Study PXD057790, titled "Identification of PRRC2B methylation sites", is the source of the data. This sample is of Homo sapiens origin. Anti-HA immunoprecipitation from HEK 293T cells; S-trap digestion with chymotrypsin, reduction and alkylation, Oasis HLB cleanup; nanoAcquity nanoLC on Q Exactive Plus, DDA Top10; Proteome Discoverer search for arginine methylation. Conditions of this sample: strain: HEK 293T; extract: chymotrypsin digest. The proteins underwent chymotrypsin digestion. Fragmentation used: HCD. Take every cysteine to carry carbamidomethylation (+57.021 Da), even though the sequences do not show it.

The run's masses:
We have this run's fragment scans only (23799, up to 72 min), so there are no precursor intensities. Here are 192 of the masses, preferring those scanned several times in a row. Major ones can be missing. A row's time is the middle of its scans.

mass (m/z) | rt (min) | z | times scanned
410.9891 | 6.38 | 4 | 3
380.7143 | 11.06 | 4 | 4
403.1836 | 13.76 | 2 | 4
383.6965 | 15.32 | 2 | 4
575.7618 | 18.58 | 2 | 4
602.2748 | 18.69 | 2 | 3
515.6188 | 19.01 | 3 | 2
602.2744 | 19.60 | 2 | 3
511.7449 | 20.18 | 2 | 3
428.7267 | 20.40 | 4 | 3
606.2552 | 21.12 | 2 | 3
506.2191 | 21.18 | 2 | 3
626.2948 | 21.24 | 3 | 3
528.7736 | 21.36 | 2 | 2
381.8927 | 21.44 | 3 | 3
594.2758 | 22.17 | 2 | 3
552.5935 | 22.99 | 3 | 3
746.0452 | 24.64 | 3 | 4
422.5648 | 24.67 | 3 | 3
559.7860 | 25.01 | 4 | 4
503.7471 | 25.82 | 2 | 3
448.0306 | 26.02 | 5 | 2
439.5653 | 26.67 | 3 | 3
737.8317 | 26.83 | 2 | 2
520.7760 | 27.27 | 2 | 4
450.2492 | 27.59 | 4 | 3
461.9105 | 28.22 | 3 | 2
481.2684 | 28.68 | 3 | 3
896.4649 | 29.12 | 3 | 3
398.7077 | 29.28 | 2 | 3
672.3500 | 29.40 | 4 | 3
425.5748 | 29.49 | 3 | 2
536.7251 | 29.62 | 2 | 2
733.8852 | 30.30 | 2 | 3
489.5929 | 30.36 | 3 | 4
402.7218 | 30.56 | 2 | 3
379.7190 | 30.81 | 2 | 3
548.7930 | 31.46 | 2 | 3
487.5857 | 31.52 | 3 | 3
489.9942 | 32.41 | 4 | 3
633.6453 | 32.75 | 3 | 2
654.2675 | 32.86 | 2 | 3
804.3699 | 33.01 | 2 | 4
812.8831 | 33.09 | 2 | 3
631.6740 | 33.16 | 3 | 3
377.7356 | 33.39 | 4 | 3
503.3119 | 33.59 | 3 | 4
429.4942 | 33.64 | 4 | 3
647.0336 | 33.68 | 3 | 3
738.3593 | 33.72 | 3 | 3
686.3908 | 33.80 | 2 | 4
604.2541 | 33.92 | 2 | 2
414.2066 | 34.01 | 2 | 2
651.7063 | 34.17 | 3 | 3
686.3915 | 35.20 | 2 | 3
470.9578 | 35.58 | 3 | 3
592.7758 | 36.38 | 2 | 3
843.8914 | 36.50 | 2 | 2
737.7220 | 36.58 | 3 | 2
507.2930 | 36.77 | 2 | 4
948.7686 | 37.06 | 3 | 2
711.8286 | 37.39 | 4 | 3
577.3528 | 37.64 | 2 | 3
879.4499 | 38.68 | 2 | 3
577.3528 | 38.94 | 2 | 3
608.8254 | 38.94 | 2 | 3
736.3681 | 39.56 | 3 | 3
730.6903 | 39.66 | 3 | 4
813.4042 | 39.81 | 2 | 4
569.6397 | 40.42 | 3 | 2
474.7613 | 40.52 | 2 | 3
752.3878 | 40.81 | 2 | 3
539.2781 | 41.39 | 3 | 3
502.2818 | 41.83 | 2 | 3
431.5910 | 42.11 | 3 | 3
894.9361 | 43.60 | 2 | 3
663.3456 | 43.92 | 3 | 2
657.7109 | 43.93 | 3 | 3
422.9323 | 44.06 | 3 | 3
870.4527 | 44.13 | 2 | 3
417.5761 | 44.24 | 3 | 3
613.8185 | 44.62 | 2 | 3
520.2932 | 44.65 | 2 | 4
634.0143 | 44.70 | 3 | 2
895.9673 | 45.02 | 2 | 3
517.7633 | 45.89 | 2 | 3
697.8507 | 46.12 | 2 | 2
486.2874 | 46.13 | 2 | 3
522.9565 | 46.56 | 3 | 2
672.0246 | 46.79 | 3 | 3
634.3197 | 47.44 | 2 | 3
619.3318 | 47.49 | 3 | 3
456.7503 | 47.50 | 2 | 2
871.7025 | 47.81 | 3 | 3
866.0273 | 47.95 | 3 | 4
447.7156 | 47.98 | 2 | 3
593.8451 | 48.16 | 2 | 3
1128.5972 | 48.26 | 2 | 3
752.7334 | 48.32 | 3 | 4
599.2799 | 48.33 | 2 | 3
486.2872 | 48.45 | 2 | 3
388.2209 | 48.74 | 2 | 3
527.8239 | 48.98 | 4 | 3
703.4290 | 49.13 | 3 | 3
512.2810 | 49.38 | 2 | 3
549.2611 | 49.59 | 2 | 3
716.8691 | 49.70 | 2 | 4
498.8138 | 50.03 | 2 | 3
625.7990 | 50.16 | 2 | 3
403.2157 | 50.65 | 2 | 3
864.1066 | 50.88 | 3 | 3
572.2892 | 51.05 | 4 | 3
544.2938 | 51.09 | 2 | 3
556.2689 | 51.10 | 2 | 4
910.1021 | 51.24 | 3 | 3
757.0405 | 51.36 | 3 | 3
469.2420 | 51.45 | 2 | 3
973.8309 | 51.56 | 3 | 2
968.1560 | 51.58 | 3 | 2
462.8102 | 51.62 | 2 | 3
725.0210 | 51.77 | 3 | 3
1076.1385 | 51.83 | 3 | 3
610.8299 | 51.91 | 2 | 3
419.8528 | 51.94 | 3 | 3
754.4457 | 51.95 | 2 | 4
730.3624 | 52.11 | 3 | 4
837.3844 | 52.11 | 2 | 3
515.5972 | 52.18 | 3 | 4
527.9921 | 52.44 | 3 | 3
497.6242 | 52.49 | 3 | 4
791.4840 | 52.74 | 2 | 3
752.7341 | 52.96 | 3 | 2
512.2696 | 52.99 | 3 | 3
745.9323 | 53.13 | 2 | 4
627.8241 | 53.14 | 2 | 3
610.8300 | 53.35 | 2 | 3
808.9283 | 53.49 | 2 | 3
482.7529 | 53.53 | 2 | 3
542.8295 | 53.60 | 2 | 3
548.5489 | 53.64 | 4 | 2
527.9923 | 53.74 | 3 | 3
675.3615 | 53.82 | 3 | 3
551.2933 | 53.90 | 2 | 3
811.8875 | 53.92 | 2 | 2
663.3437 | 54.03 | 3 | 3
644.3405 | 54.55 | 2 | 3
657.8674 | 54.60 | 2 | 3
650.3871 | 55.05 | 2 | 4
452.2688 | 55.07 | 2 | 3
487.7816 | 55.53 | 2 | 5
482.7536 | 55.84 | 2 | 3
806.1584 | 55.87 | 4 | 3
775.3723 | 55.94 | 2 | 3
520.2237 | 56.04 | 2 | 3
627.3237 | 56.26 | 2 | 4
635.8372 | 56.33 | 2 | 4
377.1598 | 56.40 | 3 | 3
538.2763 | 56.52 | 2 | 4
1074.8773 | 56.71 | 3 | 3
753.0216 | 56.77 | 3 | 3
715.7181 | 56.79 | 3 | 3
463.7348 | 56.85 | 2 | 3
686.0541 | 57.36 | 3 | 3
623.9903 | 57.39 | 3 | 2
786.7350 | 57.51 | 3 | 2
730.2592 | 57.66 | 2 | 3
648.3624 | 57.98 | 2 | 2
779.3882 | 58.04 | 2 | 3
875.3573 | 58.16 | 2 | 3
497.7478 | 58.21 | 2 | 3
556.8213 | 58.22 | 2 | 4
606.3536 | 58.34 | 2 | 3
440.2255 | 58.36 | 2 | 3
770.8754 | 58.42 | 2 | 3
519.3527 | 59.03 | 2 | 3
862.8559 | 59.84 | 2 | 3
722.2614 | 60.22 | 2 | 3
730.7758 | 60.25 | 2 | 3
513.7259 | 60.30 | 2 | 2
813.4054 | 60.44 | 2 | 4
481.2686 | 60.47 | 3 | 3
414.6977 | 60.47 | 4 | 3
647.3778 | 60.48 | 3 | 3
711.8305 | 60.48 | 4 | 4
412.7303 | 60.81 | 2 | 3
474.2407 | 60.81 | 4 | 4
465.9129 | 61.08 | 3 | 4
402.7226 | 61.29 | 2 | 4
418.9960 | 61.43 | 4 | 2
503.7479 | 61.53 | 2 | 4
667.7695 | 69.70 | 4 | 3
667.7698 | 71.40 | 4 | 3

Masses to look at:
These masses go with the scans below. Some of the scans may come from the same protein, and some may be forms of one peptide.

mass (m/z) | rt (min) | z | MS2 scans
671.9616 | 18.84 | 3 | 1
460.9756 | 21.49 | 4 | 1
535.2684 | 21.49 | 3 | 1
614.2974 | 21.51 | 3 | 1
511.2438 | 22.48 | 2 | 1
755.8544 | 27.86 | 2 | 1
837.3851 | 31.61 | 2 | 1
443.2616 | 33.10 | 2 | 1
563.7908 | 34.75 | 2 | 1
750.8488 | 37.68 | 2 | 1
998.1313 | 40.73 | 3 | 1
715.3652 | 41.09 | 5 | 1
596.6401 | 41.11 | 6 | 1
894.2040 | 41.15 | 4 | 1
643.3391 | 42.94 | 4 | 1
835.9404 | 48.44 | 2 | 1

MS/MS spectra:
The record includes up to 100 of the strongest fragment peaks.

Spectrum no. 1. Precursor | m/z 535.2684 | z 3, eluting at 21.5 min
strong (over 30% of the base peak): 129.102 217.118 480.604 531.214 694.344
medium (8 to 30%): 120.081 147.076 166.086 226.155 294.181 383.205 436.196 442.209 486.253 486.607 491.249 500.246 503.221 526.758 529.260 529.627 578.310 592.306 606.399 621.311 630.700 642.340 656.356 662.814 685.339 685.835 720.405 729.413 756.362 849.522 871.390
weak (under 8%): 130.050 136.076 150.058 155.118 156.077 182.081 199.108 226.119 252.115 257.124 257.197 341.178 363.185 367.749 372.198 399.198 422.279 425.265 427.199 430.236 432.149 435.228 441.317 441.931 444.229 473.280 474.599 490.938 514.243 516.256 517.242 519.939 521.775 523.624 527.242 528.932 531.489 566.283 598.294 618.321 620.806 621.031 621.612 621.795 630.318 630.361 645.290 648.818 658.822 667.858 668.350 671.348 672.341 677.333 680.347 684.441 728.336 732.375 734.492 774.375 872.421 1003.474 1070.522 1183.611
Ion assignments: y2-H2O (199.108), y2 (217.118), internal-GAP (226.119), internal-QGA (257.124), b6-H2O++ (363.185), b6++ (372.198), b3 (383.205), a4 (486.253), b4 (514.243), internal-EMKQ (517.242), precursor-H2O+++ (529.260), b9++ (566.283), b10-H2O++ (621.311), b10-NH3++ (621.795), b10++ (630.318), b5 (642.340), b11++ (658.822), b12-H2O++ (685.339), b12-NH3++ (685.835), b12++ (694.344), y7 (732.375), b7 (872.421), b8 (1003.474)
Peptide candidates:
- RPEMKTEMKQGAPT (confidence 99%)

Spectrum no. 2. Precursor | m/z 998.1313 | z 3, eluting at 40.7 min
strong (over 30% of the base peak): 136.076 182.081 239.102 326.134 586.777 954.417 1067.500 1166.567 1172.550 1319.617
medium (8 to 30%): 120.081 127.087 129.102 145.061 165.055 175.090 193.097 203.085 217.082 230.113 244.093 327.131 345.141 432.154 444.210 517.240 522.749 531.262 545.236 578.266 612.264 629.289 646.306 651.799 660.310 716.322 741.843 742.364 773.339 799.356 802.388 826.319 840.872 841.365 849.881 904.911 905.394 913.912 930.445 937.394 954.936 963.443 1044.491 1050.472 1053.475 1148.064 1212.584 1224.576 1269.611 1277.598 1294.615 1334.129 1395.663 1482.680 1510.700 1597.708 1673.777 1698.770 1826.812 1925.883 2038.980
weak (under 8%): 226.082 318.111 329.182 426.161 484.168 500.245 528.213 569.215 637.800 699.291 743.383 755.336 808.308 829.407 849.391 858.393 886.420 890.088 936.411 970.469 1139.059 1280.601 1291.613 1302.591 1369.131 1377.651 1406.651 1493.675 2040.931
Ion assignments: F immonium (120.081), Y immonium (136.076), internal-SG (145.061), a2 (175.090), y1 (182.081), b2 (203.085), internal-DT (217.082), internal-EN-H2O (226.082), internal-TQ (230.113), y2 (239.102), internal-EN (244.093), b3 (318.111), y3 (326.134), internal-DTQ-H2O (327.131), internal-NIT (329.182), internal-DTQ (345.141), b4 (432.154), internal-DNIT (444.210), internal-KQEN (500.245), b9++ (522.749), b5-NH3 (528.213), b5 (545.236), y5 (569.215), b10-NH3++ (578.266), b10++ (586.777), b11-NH3++ (651.799), b11++ (660.310), b12++ (741.843), b13++ (799.356), b7 (802.388), y7-H2O (808.308), y7 (826.319), b14-H2O++ (840.872), b14-NH3++ (841.365), b14++ (849.881), b15-H2O++ (904.911), b15-NH3++ (905.394), b15++ (913.912), b8 (930.445), y8-H2O (936.411), y8-NH3 (937.394), y8 (954.417), b16-NH3++ (954.936), b16++ (963.443), b9 (1044.491), y9-NH3 (1050.472), y9 (1067.500), b19-H2O++ (1139.059), b19++ (1148.064), y10 (1166.567), b10 (1172.550), b20++ (1212.584), y20++ (1224.576), b21++ (1269.611), y11-NH3 (1277.598), b11-NH3 (1302.591), b11 (1319.617), b22++ (1334.129), b23-NH3++ (1369.131), b23++ (1377.651), y12 (1395.663), b12 (1482.680), y13-NH3 (1493.675), y13 (1510.700), b13 (1597.708), y14 (1673.777), b15 (1826.812), b16 (1925.883), b17 (2038.980)
Peptide candidates:
- AMDNITRQNQFYDTQVIKQENESGY (confidence 99%)

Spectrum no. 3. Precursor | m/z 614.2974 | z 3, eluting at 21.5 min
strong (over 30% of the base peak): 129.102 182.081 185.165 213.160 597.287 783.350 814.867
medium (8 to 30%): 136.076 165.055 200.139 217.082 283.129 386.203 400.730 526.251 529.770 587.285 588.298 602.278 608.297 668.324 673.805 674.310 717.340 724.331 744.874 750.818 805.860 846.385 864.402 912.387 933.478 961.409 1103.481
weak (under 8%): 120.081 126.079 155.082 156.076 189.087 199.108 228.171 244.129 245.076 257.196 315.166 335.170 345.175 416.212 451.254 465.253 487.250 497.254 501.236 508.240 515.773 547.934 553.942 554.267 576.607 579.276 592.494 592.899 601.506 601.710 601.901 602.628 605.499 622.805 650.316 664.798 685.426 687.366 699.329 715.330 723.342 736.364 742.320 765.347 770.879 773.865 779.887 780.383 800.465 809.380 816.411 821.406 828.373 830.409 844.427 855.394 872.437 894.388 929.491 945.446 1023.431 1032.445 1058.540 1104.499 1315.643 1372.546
Ion assignments: Y immonium (136.076), y1 (182.081), a2 (185.165), internal-SE-CO (189.087), internal-AK (200.139), b2 (213.160), internal-SE (217.082), internal-VK (228.171), internal-KD (244.129), internal-ED (245.076), internal-KK (257.196), y2 (283.129), internal-AKD (315.166), internal-KSE (345.175), internal-DAAK (386.203), b7++ (400.730), internal-AKDT (416.212), b8++ (465.253), y4-H2O (508.240), y4 (526.251), b9++ (529.770), y15+++ (576.607), y5-H2O (579.276), b10++ (587.285), y5 (597.287), precursor-H2O+++ (608.297), b11++ (622.805), y6-H2O (650.316), y6 (668.324), b6 (685.426), y13++ (750.818), y7-H2O (765.347), b14-H2O++ (770.879), b14++ (779.887), b14++ isotope (780.383), y7 (783.350), y14-H2O++ (805.860), y14++ (814.867), b15-H2O++ (821.406), b15++ (830.409), y15-H2O++ (855.394), y15++ (864.402), y8-H2O (894.388), y8 (912.387), b8 (929.491), y9-H2O (1023.431), b9 (1058.540), b12 (1315.643), y12 (1372.546)
Peptide candidates:
- IVKKSEDEEDAAKDTY (confidence 99%)

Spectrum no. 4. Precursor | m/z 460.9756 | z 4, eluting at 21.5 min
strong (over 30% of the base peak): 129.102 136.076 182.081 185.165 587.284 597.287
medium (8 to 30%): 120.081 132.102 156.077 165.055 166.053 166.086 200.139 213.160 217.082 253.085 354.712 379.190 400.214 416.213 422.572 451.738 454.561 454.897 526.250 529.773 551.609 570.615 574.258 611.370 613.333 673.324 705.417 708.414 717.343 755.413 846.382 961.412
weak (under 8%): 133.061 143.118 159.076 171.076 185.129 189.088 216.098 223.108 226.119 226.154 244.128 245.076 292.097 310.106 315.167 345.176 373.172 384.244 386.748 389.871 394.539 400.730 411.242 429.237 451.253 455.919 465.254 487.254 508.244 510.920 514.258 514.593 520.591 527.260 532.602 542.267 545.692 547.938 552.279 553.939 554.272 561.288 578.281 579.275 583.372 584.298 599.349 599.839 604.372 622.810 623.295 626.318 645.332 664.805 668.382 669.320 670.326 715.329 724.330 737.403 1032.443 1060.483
Same neutral mass as scan 3, at another charge and at about the same time. Shared peaks include that scan's b7++, b8++, b9++, b10++, b11++, y1, y4 and y5.
Ion assignments: Y immonium (136.076), y1 (182.081), a2 (185.165), b2 (213.160), internal-AKD (315.167), internal-KSE (345.176), b7++ (400.730), internal-AKDT (416.213), b8++ (465.254), y4-H2O (508.244), y4 (526.250), b9++ (529.773), b15+++ (553.939), b15+++ isotope (554.272), b10-H2O++ (578.281), y5-H2O (579.275), b10++ (587.284), y5 (597.287), b11++ (622.810)
Peptide candidates:
- IVKKSEDEEDAAKDTY (confidence 99%)

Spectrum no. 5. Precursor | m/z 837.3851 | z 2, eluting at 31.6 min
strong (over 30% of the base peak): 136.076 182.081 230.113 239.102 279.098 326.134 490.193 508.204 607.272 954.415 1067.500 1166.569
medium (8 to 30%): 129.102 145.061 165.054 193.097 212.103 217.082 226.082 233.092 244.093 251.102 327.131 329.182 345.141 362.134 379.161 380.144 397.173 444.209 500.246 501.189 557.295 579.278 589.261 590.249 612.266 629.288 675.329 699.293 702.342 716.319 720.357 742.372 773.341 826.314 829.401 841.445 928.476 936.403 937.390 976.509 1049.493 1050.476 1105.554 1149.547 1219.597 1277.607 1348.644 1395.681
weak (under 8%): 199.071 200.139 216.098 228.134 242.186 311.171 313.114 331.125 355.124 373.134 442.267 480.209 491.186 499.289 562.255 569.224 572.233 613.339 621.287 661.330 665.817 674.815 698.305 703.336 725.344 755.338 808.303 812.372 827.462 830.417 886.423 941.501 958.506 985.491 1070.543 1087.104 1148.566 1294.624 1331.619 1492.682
Compared with scan 2, this peptide measures about 1318.62 Da lighter. Shared peaks include that scan's y2, y3, y5, y7, y8, y9, y10 and y12. Shifted by that mass, divided by the ion's charge: scan 2's b13 to 279.098 (b2 here), b15 to 508.204 (b4 here), b16 to 607.272 (b5 here), b17 to 720.357 (b6 here), b22++ to 674.815 (b11++ here).
Ion assignments: Y immonium (136.076), internal-SG (145.061), y1 (182.081), internal-DT-H2O (199.071), internal-QV-CO (200.139), internal-TQ-H2O (212.103), internal-EN-CO (216.098), internal-DT (217.082), internal-EN-H2O (226.082), internal-QV (228.134), internal-TQ (230.113), y2 (239.102), internal-IK (242.186), internal-EN (244.093), a2 (251.102), b2 (279.098), internal-TQV-H2O (311.171), internal-NES-H2O (313.114), y3 (326.134), internal-DTQ-H2O (327.131), internal-TQV (329.182), internal-NES (331.125), internal-DTQ (345.141), internal-ENE-H2O (355.124), b3-H2O (362.134), internal-ENE (373.134), b3 (380.144), internal-TQVI (442.267), internal-DTQV (444.209), a4 (480.209), b4-H2O (490.193), internal-IKQE (499.289), internal-KQEN (500.246), b4 (508.204), y5 (569.224), a5 (579.278), b5-H2O (589.261), b5-NH3 (590.249), b5 (607.272), b11-H2O++ (665.817), b11++ (674.815), b6-H2O (702.342), b6-NH3 (703.336), b6 (720.357), y7-H2O (808.303), y7 (826.314), y8-H2O (936.403), y8-NH3 (937.390), y8 (954.415), b8-H2O (958.506), b8 (976.509), y9-H2O (1049.493), y9-NH3 (1050.476), y9 (1067.500), b9 (1105.554), y10-H2O (1148.566), y10-NH3 (1149.547), y10 (1166.569), b10 (1219.597), y11-NH3 (1277.607), y11 (1294.624), b11-NH3 (1331.619), b11 (1348.644), y12 (1395.681), b13 (1492.682)
Peptide candidates:
- YDTQVIKQENESGY (confidence 99%)

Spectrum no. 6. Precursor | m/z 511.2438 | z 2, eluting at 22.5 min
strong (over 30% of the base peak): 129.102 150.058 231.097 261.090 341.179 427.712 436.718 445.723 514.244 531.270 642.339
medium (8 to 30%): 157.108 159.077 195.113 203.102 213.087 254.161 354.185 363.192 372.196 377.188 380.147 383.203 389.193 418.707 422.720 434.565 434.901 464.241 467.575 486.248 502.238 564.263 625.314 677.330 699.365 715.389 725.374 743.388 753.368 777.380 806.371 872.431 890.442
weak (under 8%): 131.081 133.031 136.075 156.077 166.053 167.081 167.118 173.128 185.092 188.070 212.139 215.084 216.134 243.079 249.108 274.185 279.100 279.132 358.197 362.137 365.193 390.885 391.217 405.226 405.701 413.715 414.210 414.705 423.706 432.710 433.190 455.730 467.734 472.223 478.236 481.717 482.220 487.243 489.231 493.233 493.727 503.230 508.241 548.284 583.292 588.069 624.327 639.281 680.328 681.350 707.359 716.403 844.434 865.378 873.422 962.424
Against scan 1, the neutral mass is about 582.31 Da lighter. Shared peaks include that scan's b3, b4, b5, b6++ and b7.
Ion assignments: y1 (150.058), internal-TE-CO (203.102), internal-TE-H2O (213.087), internal-TE (231.097), b2 (254.161), y2-H2O (261.090), y2 (279.100), y3-H2O (362.137), b6-H2O++ (363.192), b3-H2O (365.193), b6++ (372.196), y3 (380.147), b3 (383.203), b7-H2O++ (427.712), y7++ (433.190), b7++ (436.718), a4 (486.248), precursor-H2O++ (502.238), y4 (508.241), b4 (514.244), b5-H2O (624.327), b5-NH3 (625.314), y5 (639.281), b5 (642.339), a6 (715.389), b6-H2O (725.374), b6 (743.388), a7 (844.434), y7 (865.378), b7 (872.431)
Peptide candidates:
- RPEMKTEM (confidence 99%)

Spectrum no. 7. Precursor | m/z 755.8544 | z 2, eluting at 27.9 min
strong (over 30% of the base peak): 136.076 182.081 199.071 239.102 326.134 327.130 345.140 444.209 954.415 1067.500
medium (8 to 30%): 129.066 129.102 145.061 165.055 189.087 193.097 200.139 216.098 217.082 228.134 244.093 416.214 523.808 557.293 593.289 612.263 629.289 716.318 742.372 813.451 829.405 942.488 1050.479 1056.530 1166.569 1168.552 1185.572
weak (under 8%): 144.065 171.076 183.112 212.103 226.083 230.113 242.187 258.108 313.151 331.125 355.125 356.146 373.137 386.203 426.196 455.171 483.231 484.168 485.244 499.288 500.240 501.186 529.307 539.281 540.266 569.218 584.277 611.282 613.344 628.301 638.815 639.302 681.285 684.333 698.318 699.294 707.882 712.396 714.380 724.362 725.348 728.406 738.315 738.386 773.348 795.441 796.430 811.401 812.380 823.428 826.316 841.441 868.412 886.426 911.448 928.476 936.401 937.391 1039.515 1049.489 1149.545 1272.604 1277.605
Against scan 5, this peptide measures about 163.06 Da lighter. The peaks in common include scan 5's y1, y2, y3, y5, y7, y8, y9 and y10. Moved by the same mass: that scan's b3 to 217.082 (b2 here), b4 to 345.140 (b3 here), b5 to 444.209 (b4 here), b6 to 557.293 (b5 here), b8 to 813.451 (b7 here).
Ion assignments: Y immonium (136.076), internal-SG (145.061), y1 (182.081), a2 (189.087), b2-H2O (199.071), internal-QV-CO (200.139), internal-TQ-H2O (212.103), internal-EN-CO (216.098), b2 (217.082), internal-EN-H2O (226.083), internal-QV (228.134), internal-TQ (230.113), y2 (239.102), internal-IK (242.187), internal-EN (244.093), internal-QE (258.108), y3 (326.134), b3-H2O (327.130), internal-NES (331.125), b3 (345.140), internal-ENE-H2O (355.125), internal-ENE (373.137), internal-KQE (386.203), a4 (416.214), b4-H2O (426.196), b4 (444.209), internal-IKQE (499.288), b5-H2O (539.281), b5-NH3 (540.266), b5 (557.293), y5 (569.218), b10++ (593.289), y11-H2O++ (638.815), y11-NH3++ (639.302), b7-H2O (795.441), b7 (813.451), y7 (826.316), y8-H2O (936.401), y8-NH3 (937.391), b8 (942.488), y8 (954.415), y9-H2O (1049.489), y9-NH3 (1050.479), b9 (1056.530), y9 (1067.500), y10-NH3 (1149.545), y10 (1166.569), b10-NH3 (1168.552), b10 (1185.572), b11 (1272.604), y11-NH3 (1277.605)
Peptide candidates:
- DTQVIKQENESGY (confidence 99%)

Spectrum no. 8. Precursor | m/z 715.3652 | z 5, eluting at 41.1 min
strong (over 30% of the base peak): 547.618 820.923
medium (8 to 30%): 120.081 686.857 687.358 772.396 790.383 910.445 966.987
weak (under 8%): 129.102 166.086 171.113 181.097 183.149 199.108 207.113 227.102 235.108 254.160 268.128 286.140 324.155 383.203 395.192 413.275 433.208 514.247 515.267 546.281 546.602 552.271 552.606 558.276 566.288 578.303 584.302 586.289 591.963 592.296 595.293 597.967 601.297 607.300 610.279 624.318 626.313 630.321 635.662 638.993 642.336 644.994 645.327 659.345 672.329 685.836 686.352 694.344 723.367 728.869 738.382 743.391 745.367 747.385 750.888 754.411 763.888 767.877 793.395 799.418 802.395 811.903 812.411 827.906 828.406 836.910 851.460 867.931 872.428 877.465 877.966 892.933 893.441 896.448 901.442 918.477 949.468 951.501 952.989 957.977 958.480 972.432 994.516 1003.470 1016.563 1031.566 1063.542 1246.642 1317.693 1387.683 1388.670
Against scan 1, the neutral mass is about 1969.01 Da heavier. Shared peaks include that scan's b3, b4, b5, b7, b8, b9++, b10++ and b12++.
Ion assignments: F immonium (120.081), y1 (166.086), internal-PT-CO (171.113), internal-PT-H2O (181.097), internal-PT (199.108), internal-SF-CO (207.113), internal-PE (227.102), internal-SF (235.108), b2 (254.160), internal-PTS-H2O (268.128), internal-PTS (286.140), internal-PPE (324.155), b3 (383.203), internal-PPEA (395.192), internal-PTSF (433.208), b4 (514.247), y13+++ (515.267), y14+++ (547.618), b15+++ (558.276), b9++ (566.288), y4 (578.303), b16+++ (607.300), internal-PPEASQ (610.279), internal-PEASQL (626.313), b10++ (630.321), b5 (642.336), b17+++ (644.994), b17+++ isotope (645.327), y11++ (659.345), b12-NH3++ (685.836), b12++ (694.344), b6 (743.391), y13-NH3++ (763.888), y13++ (772.396), y6 (790.383), b14++ (793.395), y14-NH3++ (812.411), y14++ (820.923), b15-H2O++ (827.906), b15-H2O++ isotope (828.406), b15++ (836.910), b7 (872.428), y15++ (877.465), y15++ isotope (877.966), b16++ (910.445), y7 (918.477), b17-H2O++ (957.977), b17-NH3++ (958.480), b17++ (966.987), y17++ (994.516), b8 (1003.470), y8 (1031.566), y11 (1317.693), b12 (1387.683)
Peptide candidates:
- RPEMKTEMKQGAPTSFLPPEASQLKPDRQQF (confidence 99%)

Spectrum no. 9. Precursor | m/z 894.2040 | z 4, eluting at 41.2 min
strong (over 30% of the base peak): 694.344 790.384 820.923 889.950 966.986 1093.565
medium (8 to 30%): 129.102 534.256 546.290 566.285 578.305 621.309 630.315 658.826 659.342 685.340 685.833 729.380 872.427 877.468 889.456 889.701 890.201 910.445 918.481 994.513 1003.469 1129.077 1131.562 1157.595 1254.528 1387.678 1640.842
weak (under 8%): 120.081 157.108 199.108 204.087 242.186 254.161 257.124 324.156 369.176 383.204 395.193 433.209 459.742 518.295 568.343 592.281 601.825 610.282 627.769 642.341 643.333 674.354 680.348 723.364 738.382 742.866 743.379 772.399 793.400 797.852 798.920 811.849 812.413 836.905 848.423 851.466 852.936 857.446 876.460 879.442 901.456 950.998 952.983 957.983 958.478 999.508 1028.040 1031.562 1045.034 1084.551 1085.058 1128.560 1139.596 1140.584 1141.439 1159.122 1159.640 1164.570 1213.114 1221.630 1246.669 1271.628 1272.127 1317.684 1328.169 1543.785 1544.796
Ion assignments: F immonium (120.081), internal-PT (199.108), internal-LK (242.186), b2 (254.161), internal-QQ (257.124), internal-PPE (324.156), b3 (383.204), internal-PPEA (395.193), internal-PTSF (433.209), y7++ (459.742), internal-PTSFL (546.290), b9++ (566.285), y4 (578.305), internal-PPEASQ (610.282), b10-H2O++ (621.309), b10++ (630.315), b5 (642.341), b11++ (658.826), y11++ (659.342), b12-H2O++ (685.340), b12-NH3++ (685.833), b12++ (694.344), y19+++ (729.380), b13++ (742.866), b6 (743.379), y13++ (772.399), y6 (790.384), b14++ (793.400), y14-NH3++ (812.413), y14++ (820.923), b15++ (836.905), y23+++ (857.446), b7 (872.427), y15++ (877.468), precursor-H2O++++ (889.456), precursor-NH3++++ (889.701), precursor-NH3++++ isotope (889.950), precursor-NH3++++ 2nd isotope (890.201), y7-NH3 (901.456), b16++ (910.445), y7 (918.481), y16++ (950.998), b17-H2O++ (957.983), b17-NH3++ (958.478), b17++ (966.986), y17++ (994.513), b8 (1003.469), y8 (1031.562), y18++ (1045.034), y19-H2O++ (1084.551), y19-NH3++ (1085.058), y19++ (1093.565), b20++ (1128.560), y20++ (1129.077), b9 (1131.562), y21++ (1157.595), y22-NH3++ (1213.114), y22++ (1221.630), b23++ (1271.628), b23++ isotope (1272.127), y11 (1317.684), b24++ (1328.169), b12 (1387.678), y13 (1543.785), y13 isotope (1544.796), y14 (1640.842)
Peptide candidates:
- RPEMKTEMKQGAPTSFLPPEASQLKPDRQQF via the M+1 peak (confidence 99%)

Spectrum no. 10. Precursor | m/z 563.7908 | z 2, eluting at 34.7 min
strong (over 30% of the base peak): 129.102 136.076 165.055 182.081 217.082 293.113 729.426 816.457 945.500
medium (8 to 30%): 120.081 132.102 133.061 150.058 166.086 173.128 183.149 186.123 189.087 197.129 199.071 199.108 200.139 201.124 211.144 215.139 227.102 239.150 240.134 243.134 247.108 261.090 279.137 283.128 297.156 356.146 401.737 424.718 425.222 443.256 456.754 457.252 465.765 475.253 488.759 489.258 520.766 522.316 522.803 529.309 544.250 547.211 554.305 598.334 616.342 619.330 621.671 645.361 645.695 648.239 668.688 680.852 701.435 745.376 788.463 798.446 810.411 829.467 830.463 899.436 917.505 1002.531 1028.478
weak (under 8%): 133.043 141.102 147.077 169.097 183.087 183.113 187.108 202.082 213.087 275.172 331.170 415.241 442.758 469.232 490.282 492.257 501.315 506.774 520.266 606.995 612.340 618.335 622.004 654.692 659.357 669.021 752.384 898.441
Ion assignments: Y immonium (136.076), a2 (147.077), y1 (182.081), y1 isotope (183.087), y2-H2O (293.113), b3 (331.170), a5 (501.315), b5 (529.309), b6-H2O (598.334), b6 (616.342), a7 (701.435), b7 (729.426), a8 (788.463), b8-H2O (798.446), b8 (816.457), a9 (917.505), b9 (945.500)
Peptide candidates:
- SSRVVSLSEY (confidence 99%)

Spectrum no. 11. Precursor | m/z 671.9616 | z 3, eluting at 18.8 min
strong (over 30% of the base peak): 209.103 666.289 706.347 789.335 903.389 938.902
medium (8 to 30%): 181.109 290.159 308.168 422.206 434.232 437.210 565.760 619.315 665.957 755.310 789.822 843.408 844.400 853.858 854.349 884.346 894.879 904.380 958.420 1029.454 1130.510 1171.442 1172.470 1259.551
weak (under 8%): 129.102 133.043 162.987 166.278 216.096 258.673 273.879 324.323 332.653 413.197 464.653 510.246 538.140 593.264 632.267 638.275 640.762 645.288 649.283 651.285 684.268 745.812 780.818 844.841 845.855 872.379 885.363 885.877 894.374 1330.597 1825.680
Ion assignments: C(cam) immonium (133.043), a2 (181.109), b2 (209.103), b3-H2O (290.159), b3 (308.168), y8-H2O++ (413.197), y8++ (422.206), y4 (434.232), b4 (437.210), y11++ (565.760), y6 (619.315), precursor-H2O+++ (665.957), precursor-NH3+++ (666.289), b6 (684.268), y7 (706.347), y14++ (745.812), b7 (755.310), y15-NH3++ (780.818), y15++ (789.335), y8 (843.408), y16-H2O++ (844.841), y16++ (853.858), b8 (884.346), y17-H2O++ (894.374), y17-NH3++ (894.879), y17++ (903.389), y18++ (938.902), y9 (958.420), y10 (1029.454), y11 (1130.510), b11 (1171.442), y12 (1259.551), y13 (1330.597)
Peptide candidates:
- HAVESCAETADHSGQRTGT (confidence 99%)

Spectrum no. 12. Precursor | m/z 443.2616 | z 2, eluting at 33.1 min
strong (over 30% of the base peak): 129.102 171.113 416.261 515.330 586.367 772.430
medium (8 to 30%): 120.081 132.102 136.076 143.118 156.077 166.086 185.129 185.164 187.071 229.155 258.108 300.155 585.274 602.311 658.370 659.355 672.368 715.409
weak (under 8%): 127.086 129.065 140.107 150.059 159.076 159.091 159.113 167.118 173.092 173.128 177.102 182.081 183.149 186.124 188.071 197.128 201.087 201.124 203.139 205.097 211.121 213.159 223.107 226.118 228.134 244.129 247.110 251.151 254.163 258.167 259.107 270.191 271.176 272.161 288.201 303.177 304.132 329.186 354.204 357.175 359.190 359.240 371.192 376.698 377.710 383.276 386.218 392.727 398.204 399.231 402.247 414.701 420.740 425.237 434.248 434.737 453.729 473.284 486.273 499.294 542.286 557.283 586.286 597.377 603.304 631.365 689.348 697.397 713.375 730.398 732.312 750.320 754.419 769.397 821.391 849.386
Ion assignments: internal-GA (129.065), y1 (132.102), a2 (143.118), internal-GE-CO (159.076), b2 (171.113), internal-EA-CO (173.092), internal-GE (187.071), internal-EA (201.087), internal-AVG (228.134), internal-GEA (258.108), y5++ (258.167), y2-H2O (270.191), y2-NH3 (271.176), a3 (272.161), y2 (288.201), b3 (300.155), internal-GEAV (357.175), y3 (359.240), b4 (371.192), b8++ (377.710), y4-NH3 (399.231), y4 (416.261), y5 (515.330), y6 (586.367), y7-H2O (697.397), y7 (715.409), b8 (754.419), y8 (772.430)
Peptide candidates:
- IGEAVGARL (confidence 99%)

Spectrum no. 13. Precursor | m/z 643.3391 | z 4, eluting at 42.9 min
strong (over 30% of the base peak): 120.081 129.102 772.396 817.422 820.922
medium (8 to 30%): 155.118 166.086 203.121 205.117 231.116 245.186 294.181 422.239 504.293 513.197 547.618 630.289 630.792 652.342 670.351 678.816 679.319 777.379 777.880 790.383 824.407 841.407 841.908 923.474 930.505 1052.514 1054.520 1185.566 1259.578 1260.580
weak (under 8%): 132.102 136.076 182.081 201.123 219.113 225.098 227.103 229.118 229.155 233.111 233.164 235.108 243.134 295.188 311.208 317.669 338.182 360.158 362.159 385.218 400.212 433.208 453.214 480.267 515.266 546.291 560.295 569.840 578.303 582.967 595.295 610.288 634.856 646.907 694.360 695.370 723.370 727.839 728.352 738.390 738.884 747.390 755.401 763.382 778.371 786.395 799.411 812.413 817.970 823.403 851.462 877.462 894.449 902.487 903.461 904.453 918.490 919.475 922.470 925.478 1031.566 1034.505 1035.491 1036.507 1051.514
Compared with scan 8, this peptide measures about 1002.46 Da lighter. The peaks in common include that scan's y4, y6, y8, y13++, y13+++, y14++, y14+++ and y15++. Moved by the same mass: that scan's b12 to 385.218 (b4 here).
Ion assignments: b2-H2O++ (120.081), y1 (166.086), b4 (385.218), b8-H2O++ (400.212), internal-PTSF (433.208), y13+++ (515.266), internal-PTSFL (546.291), y14+++ (547.618), y4-H2O (560.295), y4 (578.303), b7-H2O (652.342), b7 (670.351), y13++ (772.396), y6 (790.383), b8-H2O (799.411), y14-NH3++ (812.413), b8 (817.422), y14++ (820.922), y15++ (877.462), b9 (930.505), y8 (1031.566)
Peptide candidates:
- KQGAPTSFLPPEASQLKPDRQQF (confidence 90%)

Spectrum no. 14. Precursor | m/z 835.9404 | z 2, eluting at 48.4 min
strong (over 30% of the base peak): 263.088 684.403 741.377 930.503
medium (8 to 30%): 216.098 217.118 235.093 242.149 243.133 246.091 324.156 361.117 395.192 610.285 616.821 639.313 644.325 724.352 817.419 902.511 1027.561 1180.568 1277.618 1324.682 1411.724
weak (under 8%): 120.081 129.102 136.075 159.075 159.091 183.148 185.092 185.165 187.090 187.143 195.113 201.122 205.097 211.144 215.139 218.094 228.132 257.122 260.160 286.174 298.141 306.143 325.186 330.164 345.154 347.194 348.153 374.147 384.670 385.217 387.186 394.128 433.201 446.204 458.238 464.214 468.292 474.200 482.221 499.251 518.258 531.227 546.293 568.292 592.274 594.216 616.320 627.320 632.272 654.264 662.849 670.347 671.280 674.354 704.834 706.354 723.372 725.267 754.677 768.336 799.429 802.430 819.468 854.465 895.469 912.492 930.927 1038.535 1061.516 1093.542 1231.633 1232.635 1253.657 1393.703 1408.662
Compared with scan 13, this peptide measures about 899.46 Da lighter. Shared peaks include that scan's b4, b7, b8 and b9.
Ion assignments: F immonium (120.081), y2-H2O (242.149), y2-NH3 (243.133), internal-QGA (257.122), y2 (260.160), internal-PEA (298.141), internal-PPE-H2O (306.143), internal-PPE (324.156), y3-NH3 (330.164), y3 (347.194), b4 (385.217), internal-PPEA (395.192), internal-PPEAS (482.221), internal-PTSFL (546.293), internal-PPEASQ (610.285), b12++ (627.320), y6 (644.325), b13++ (662.849), b7 (670.347), b14++ (706.354), y7-H2O (723.372), y7-NH3 (724.352), y7 (741.377), b8 (817.419), y8 (854.465), a9 (902.511), b9-H2O (912.492), b9 (930.503), b10 (1027.561), b12 (1253.657), b13 (1324.682), b14-H2O (1393.703), b14 (1411.724)
Peptide candidates:
- KQGAPTSFLPPEASQL (confidence 99%)

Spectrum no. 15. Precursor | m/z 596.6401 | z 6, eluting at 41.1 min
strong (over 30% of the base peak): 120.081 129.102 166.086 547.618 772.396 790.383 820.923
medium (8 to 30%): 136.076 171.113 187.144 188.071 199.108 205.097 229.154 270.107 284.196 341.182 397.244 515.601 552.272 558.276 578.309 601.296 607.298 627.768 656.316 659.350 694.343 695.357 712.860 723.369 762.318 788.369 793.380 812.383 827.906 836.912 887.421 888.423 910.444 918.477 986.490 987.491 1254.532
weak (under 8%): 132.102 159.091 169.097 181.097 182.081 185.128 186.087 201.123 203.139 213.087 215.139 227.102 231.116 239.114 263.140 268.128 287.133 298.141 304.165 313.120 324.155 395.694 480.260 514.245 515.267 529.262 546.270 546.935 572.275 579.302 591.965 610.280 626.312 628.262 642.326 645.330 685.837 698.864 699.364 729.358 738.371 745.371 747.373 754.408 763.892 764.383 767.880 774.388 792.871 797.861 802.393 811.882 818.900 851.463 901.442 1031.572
Ion assignments: F immonium (120.081), y1 (166.086), internal-AP (169.097), internal-PT-CO (171.113), internal-PT-H2O (181.097), internal-QG (186.087), internal-PT (199.108), internal-PD (213.087), internal-PE (227.102), internal-ASQ (287.133), internal-PEA (298.141), internal-PPE (324.155), internal-KPD (341.182), y6++ (395.694), b4 (514.245), y13+++ (515.267), y13+++ isotope (515.601), b14+++ (529.262), y14+++ (547.618), b15+++ (558.276), y4 (578.309), b16+++ (607.298), internal-PPEASQ (610.280), internal-PEASQL (626.312), y11++ (659.350), b12-NH3++ (685.837), b12++ (694.343), y13++ (772.396), y6 (790.383), y14++ (820.923), b15-H2O++ (827.906), b15++ (836.912), y7-NH3 (901.442), b16++ (910.444), y7 (918.477), y8 (1031.572)
Peptide candidates:
- RPEMKTEMKQGAPTSFLPPEASQLKPDRQQF via the M+2 peak (confidence 90%)

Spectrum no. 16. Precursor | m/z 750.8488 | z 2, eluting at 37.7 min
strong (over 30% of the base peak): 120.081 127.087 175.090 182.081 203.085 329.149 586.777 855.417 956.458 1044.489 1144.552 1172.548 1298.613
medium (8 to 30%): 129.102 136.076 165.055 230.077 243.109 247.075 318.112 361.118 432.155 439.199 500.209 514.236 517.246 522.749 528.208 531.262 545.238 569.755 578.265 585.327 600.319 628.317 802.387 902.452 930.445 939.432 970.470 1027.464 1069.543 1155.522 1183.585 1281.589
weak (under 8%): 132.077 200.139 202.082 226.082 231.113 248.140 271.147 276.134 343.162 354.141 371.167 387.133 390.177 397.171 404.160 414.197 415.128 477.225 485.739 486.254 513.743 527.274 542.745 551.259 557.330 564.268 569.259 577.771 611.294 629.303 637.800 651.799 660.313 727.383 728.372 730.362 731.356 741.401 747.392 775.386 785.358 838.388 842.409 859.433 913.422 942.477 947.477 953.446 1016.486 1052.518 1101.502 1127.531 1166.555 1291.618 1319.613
Compared with scan 2, the neutral mass is about 1491.69 Da lighter. Shared peaks include that scan's b8, b9, b9++, b10, b10++, b11, b11++ and y1.
Ion assignments: F immonium (120.081), Y immonium (136.076), a2 (175.090), y1 (182.081), internal-DN-CO (202.082), b2 (203.085), internal-DN (230.077), internal-QN (243.109), internal-MD (247.075), internal-QF-CO (248.140), internal-QF (276.134), b3 (318.112), y2 (329.149), internal-DNI (343.162), internal-MDN (361.118), internal-QNQ (371.167), internal-NQF (390.177), a4 (404.160), b4-NH3 (415.128), b4 (432.155), y3-H2O (439.199), b9-H2O++ (513.743), b9-NH3++ (514.236), a5 (517.246), b9++ (522.749), b5-NH3 (528.208), b5 (545.238), b10-H2O++ (577.771), b10-NH3++ (578.265), b10++ (586.777), b11-NH3++ (651.799), b11++ (660.313), b7-NH3 (785.358), b7 (802.387), y6-NH3 (838.388), y6 (855.417), a8 (902.452), b8-NH3 (913.422), b8 (930.445), y7-NH3 (939.432), y7 (956.458), b9-NH3 (1027.464), b9 (1044.489), y8-NH3 (1052.518), y8 (1069.543), a10 (1144.552), b10-NH3 (1155.522), y9-NH3 (1166.555), b10 (1172.548), y9 (1183.585), y10-NH3 (1281.589), a11 (1291.618), y10 (1298.613), b11 (1319.613)
Peptide candidates:
- AMDNITRQNQFY (confidence 99%)

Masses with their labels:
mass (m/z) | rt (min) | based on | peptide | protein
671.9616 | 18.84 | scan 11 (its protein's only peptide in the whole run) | HAVESCAETADHSGQRTGT | PARG (rests on one peptide)
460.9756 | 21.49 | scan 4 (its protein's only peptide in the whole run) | IVKKSEDEEDAAKDTY | RTCA (rests on one peptide)
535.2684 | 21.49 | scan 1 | RPEMKTEMKQGAPT | HNRNPUL1
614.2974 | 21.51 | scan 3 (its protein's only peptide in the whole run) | IVKKSEDEEDAAKDTY | RTCA (rests on one peptide)
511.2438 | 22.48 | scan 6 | RPEMKTEM | HNRNPUL1
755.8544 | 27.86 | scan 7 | DTQVIKQENESGY | HNRNPUL1
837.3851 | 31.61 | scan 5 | YDTQVIKQENESGY | HNRNPUL1
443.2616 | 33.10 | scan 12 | IGEAVGARL | NOP56
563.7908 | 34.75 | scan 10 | SSRVVSLSEY | NOP56
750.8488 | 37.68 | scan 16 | AMDNITRQNQFY | HNRNPUL1
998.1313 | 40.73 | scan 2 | AMDNITRQNQFYDTQVIKQENESGY | HNRNPUL1
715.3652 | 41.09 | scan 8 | RPEMKTEMKQGAPTSFLPPEASQLKPDRQQF | HNRNPUL1
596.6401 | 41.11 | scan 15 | RPEMKTEMKQGAPTSFLPPEASQLKPDRQQF via the M+2 peak | HNRNPUL1
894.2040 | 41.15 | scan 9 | RPEMKTEMKQGAPTSFLPPEASQLKPDRQQF via the M+1 peak | HNRNPUL1
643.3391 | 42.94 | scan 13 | KQGAPTSFLPPEASQLKPDRQQF | HNRNPUL1
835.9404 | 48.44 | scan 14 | KQGAPTSFLPPEASQL | HNRNPUL1

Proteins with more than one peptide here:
- Scans 1, 2, 5, 6, 7, 8, 9, 13, 14, 15 and 16: 9 peptides of Heterogeneous nuclear ribonucleoprotein U-like protein 1 (HNRNPUL1, Q9BUJ2). These scans cover residues 100-124 and 138-168 of its 856 residues.
- Scans 10 and 12: 2 peptides of Nucleolar protein 56 (NOP56, O00567). These scans cover residues 268-277 and 300-308 of its 594 residues.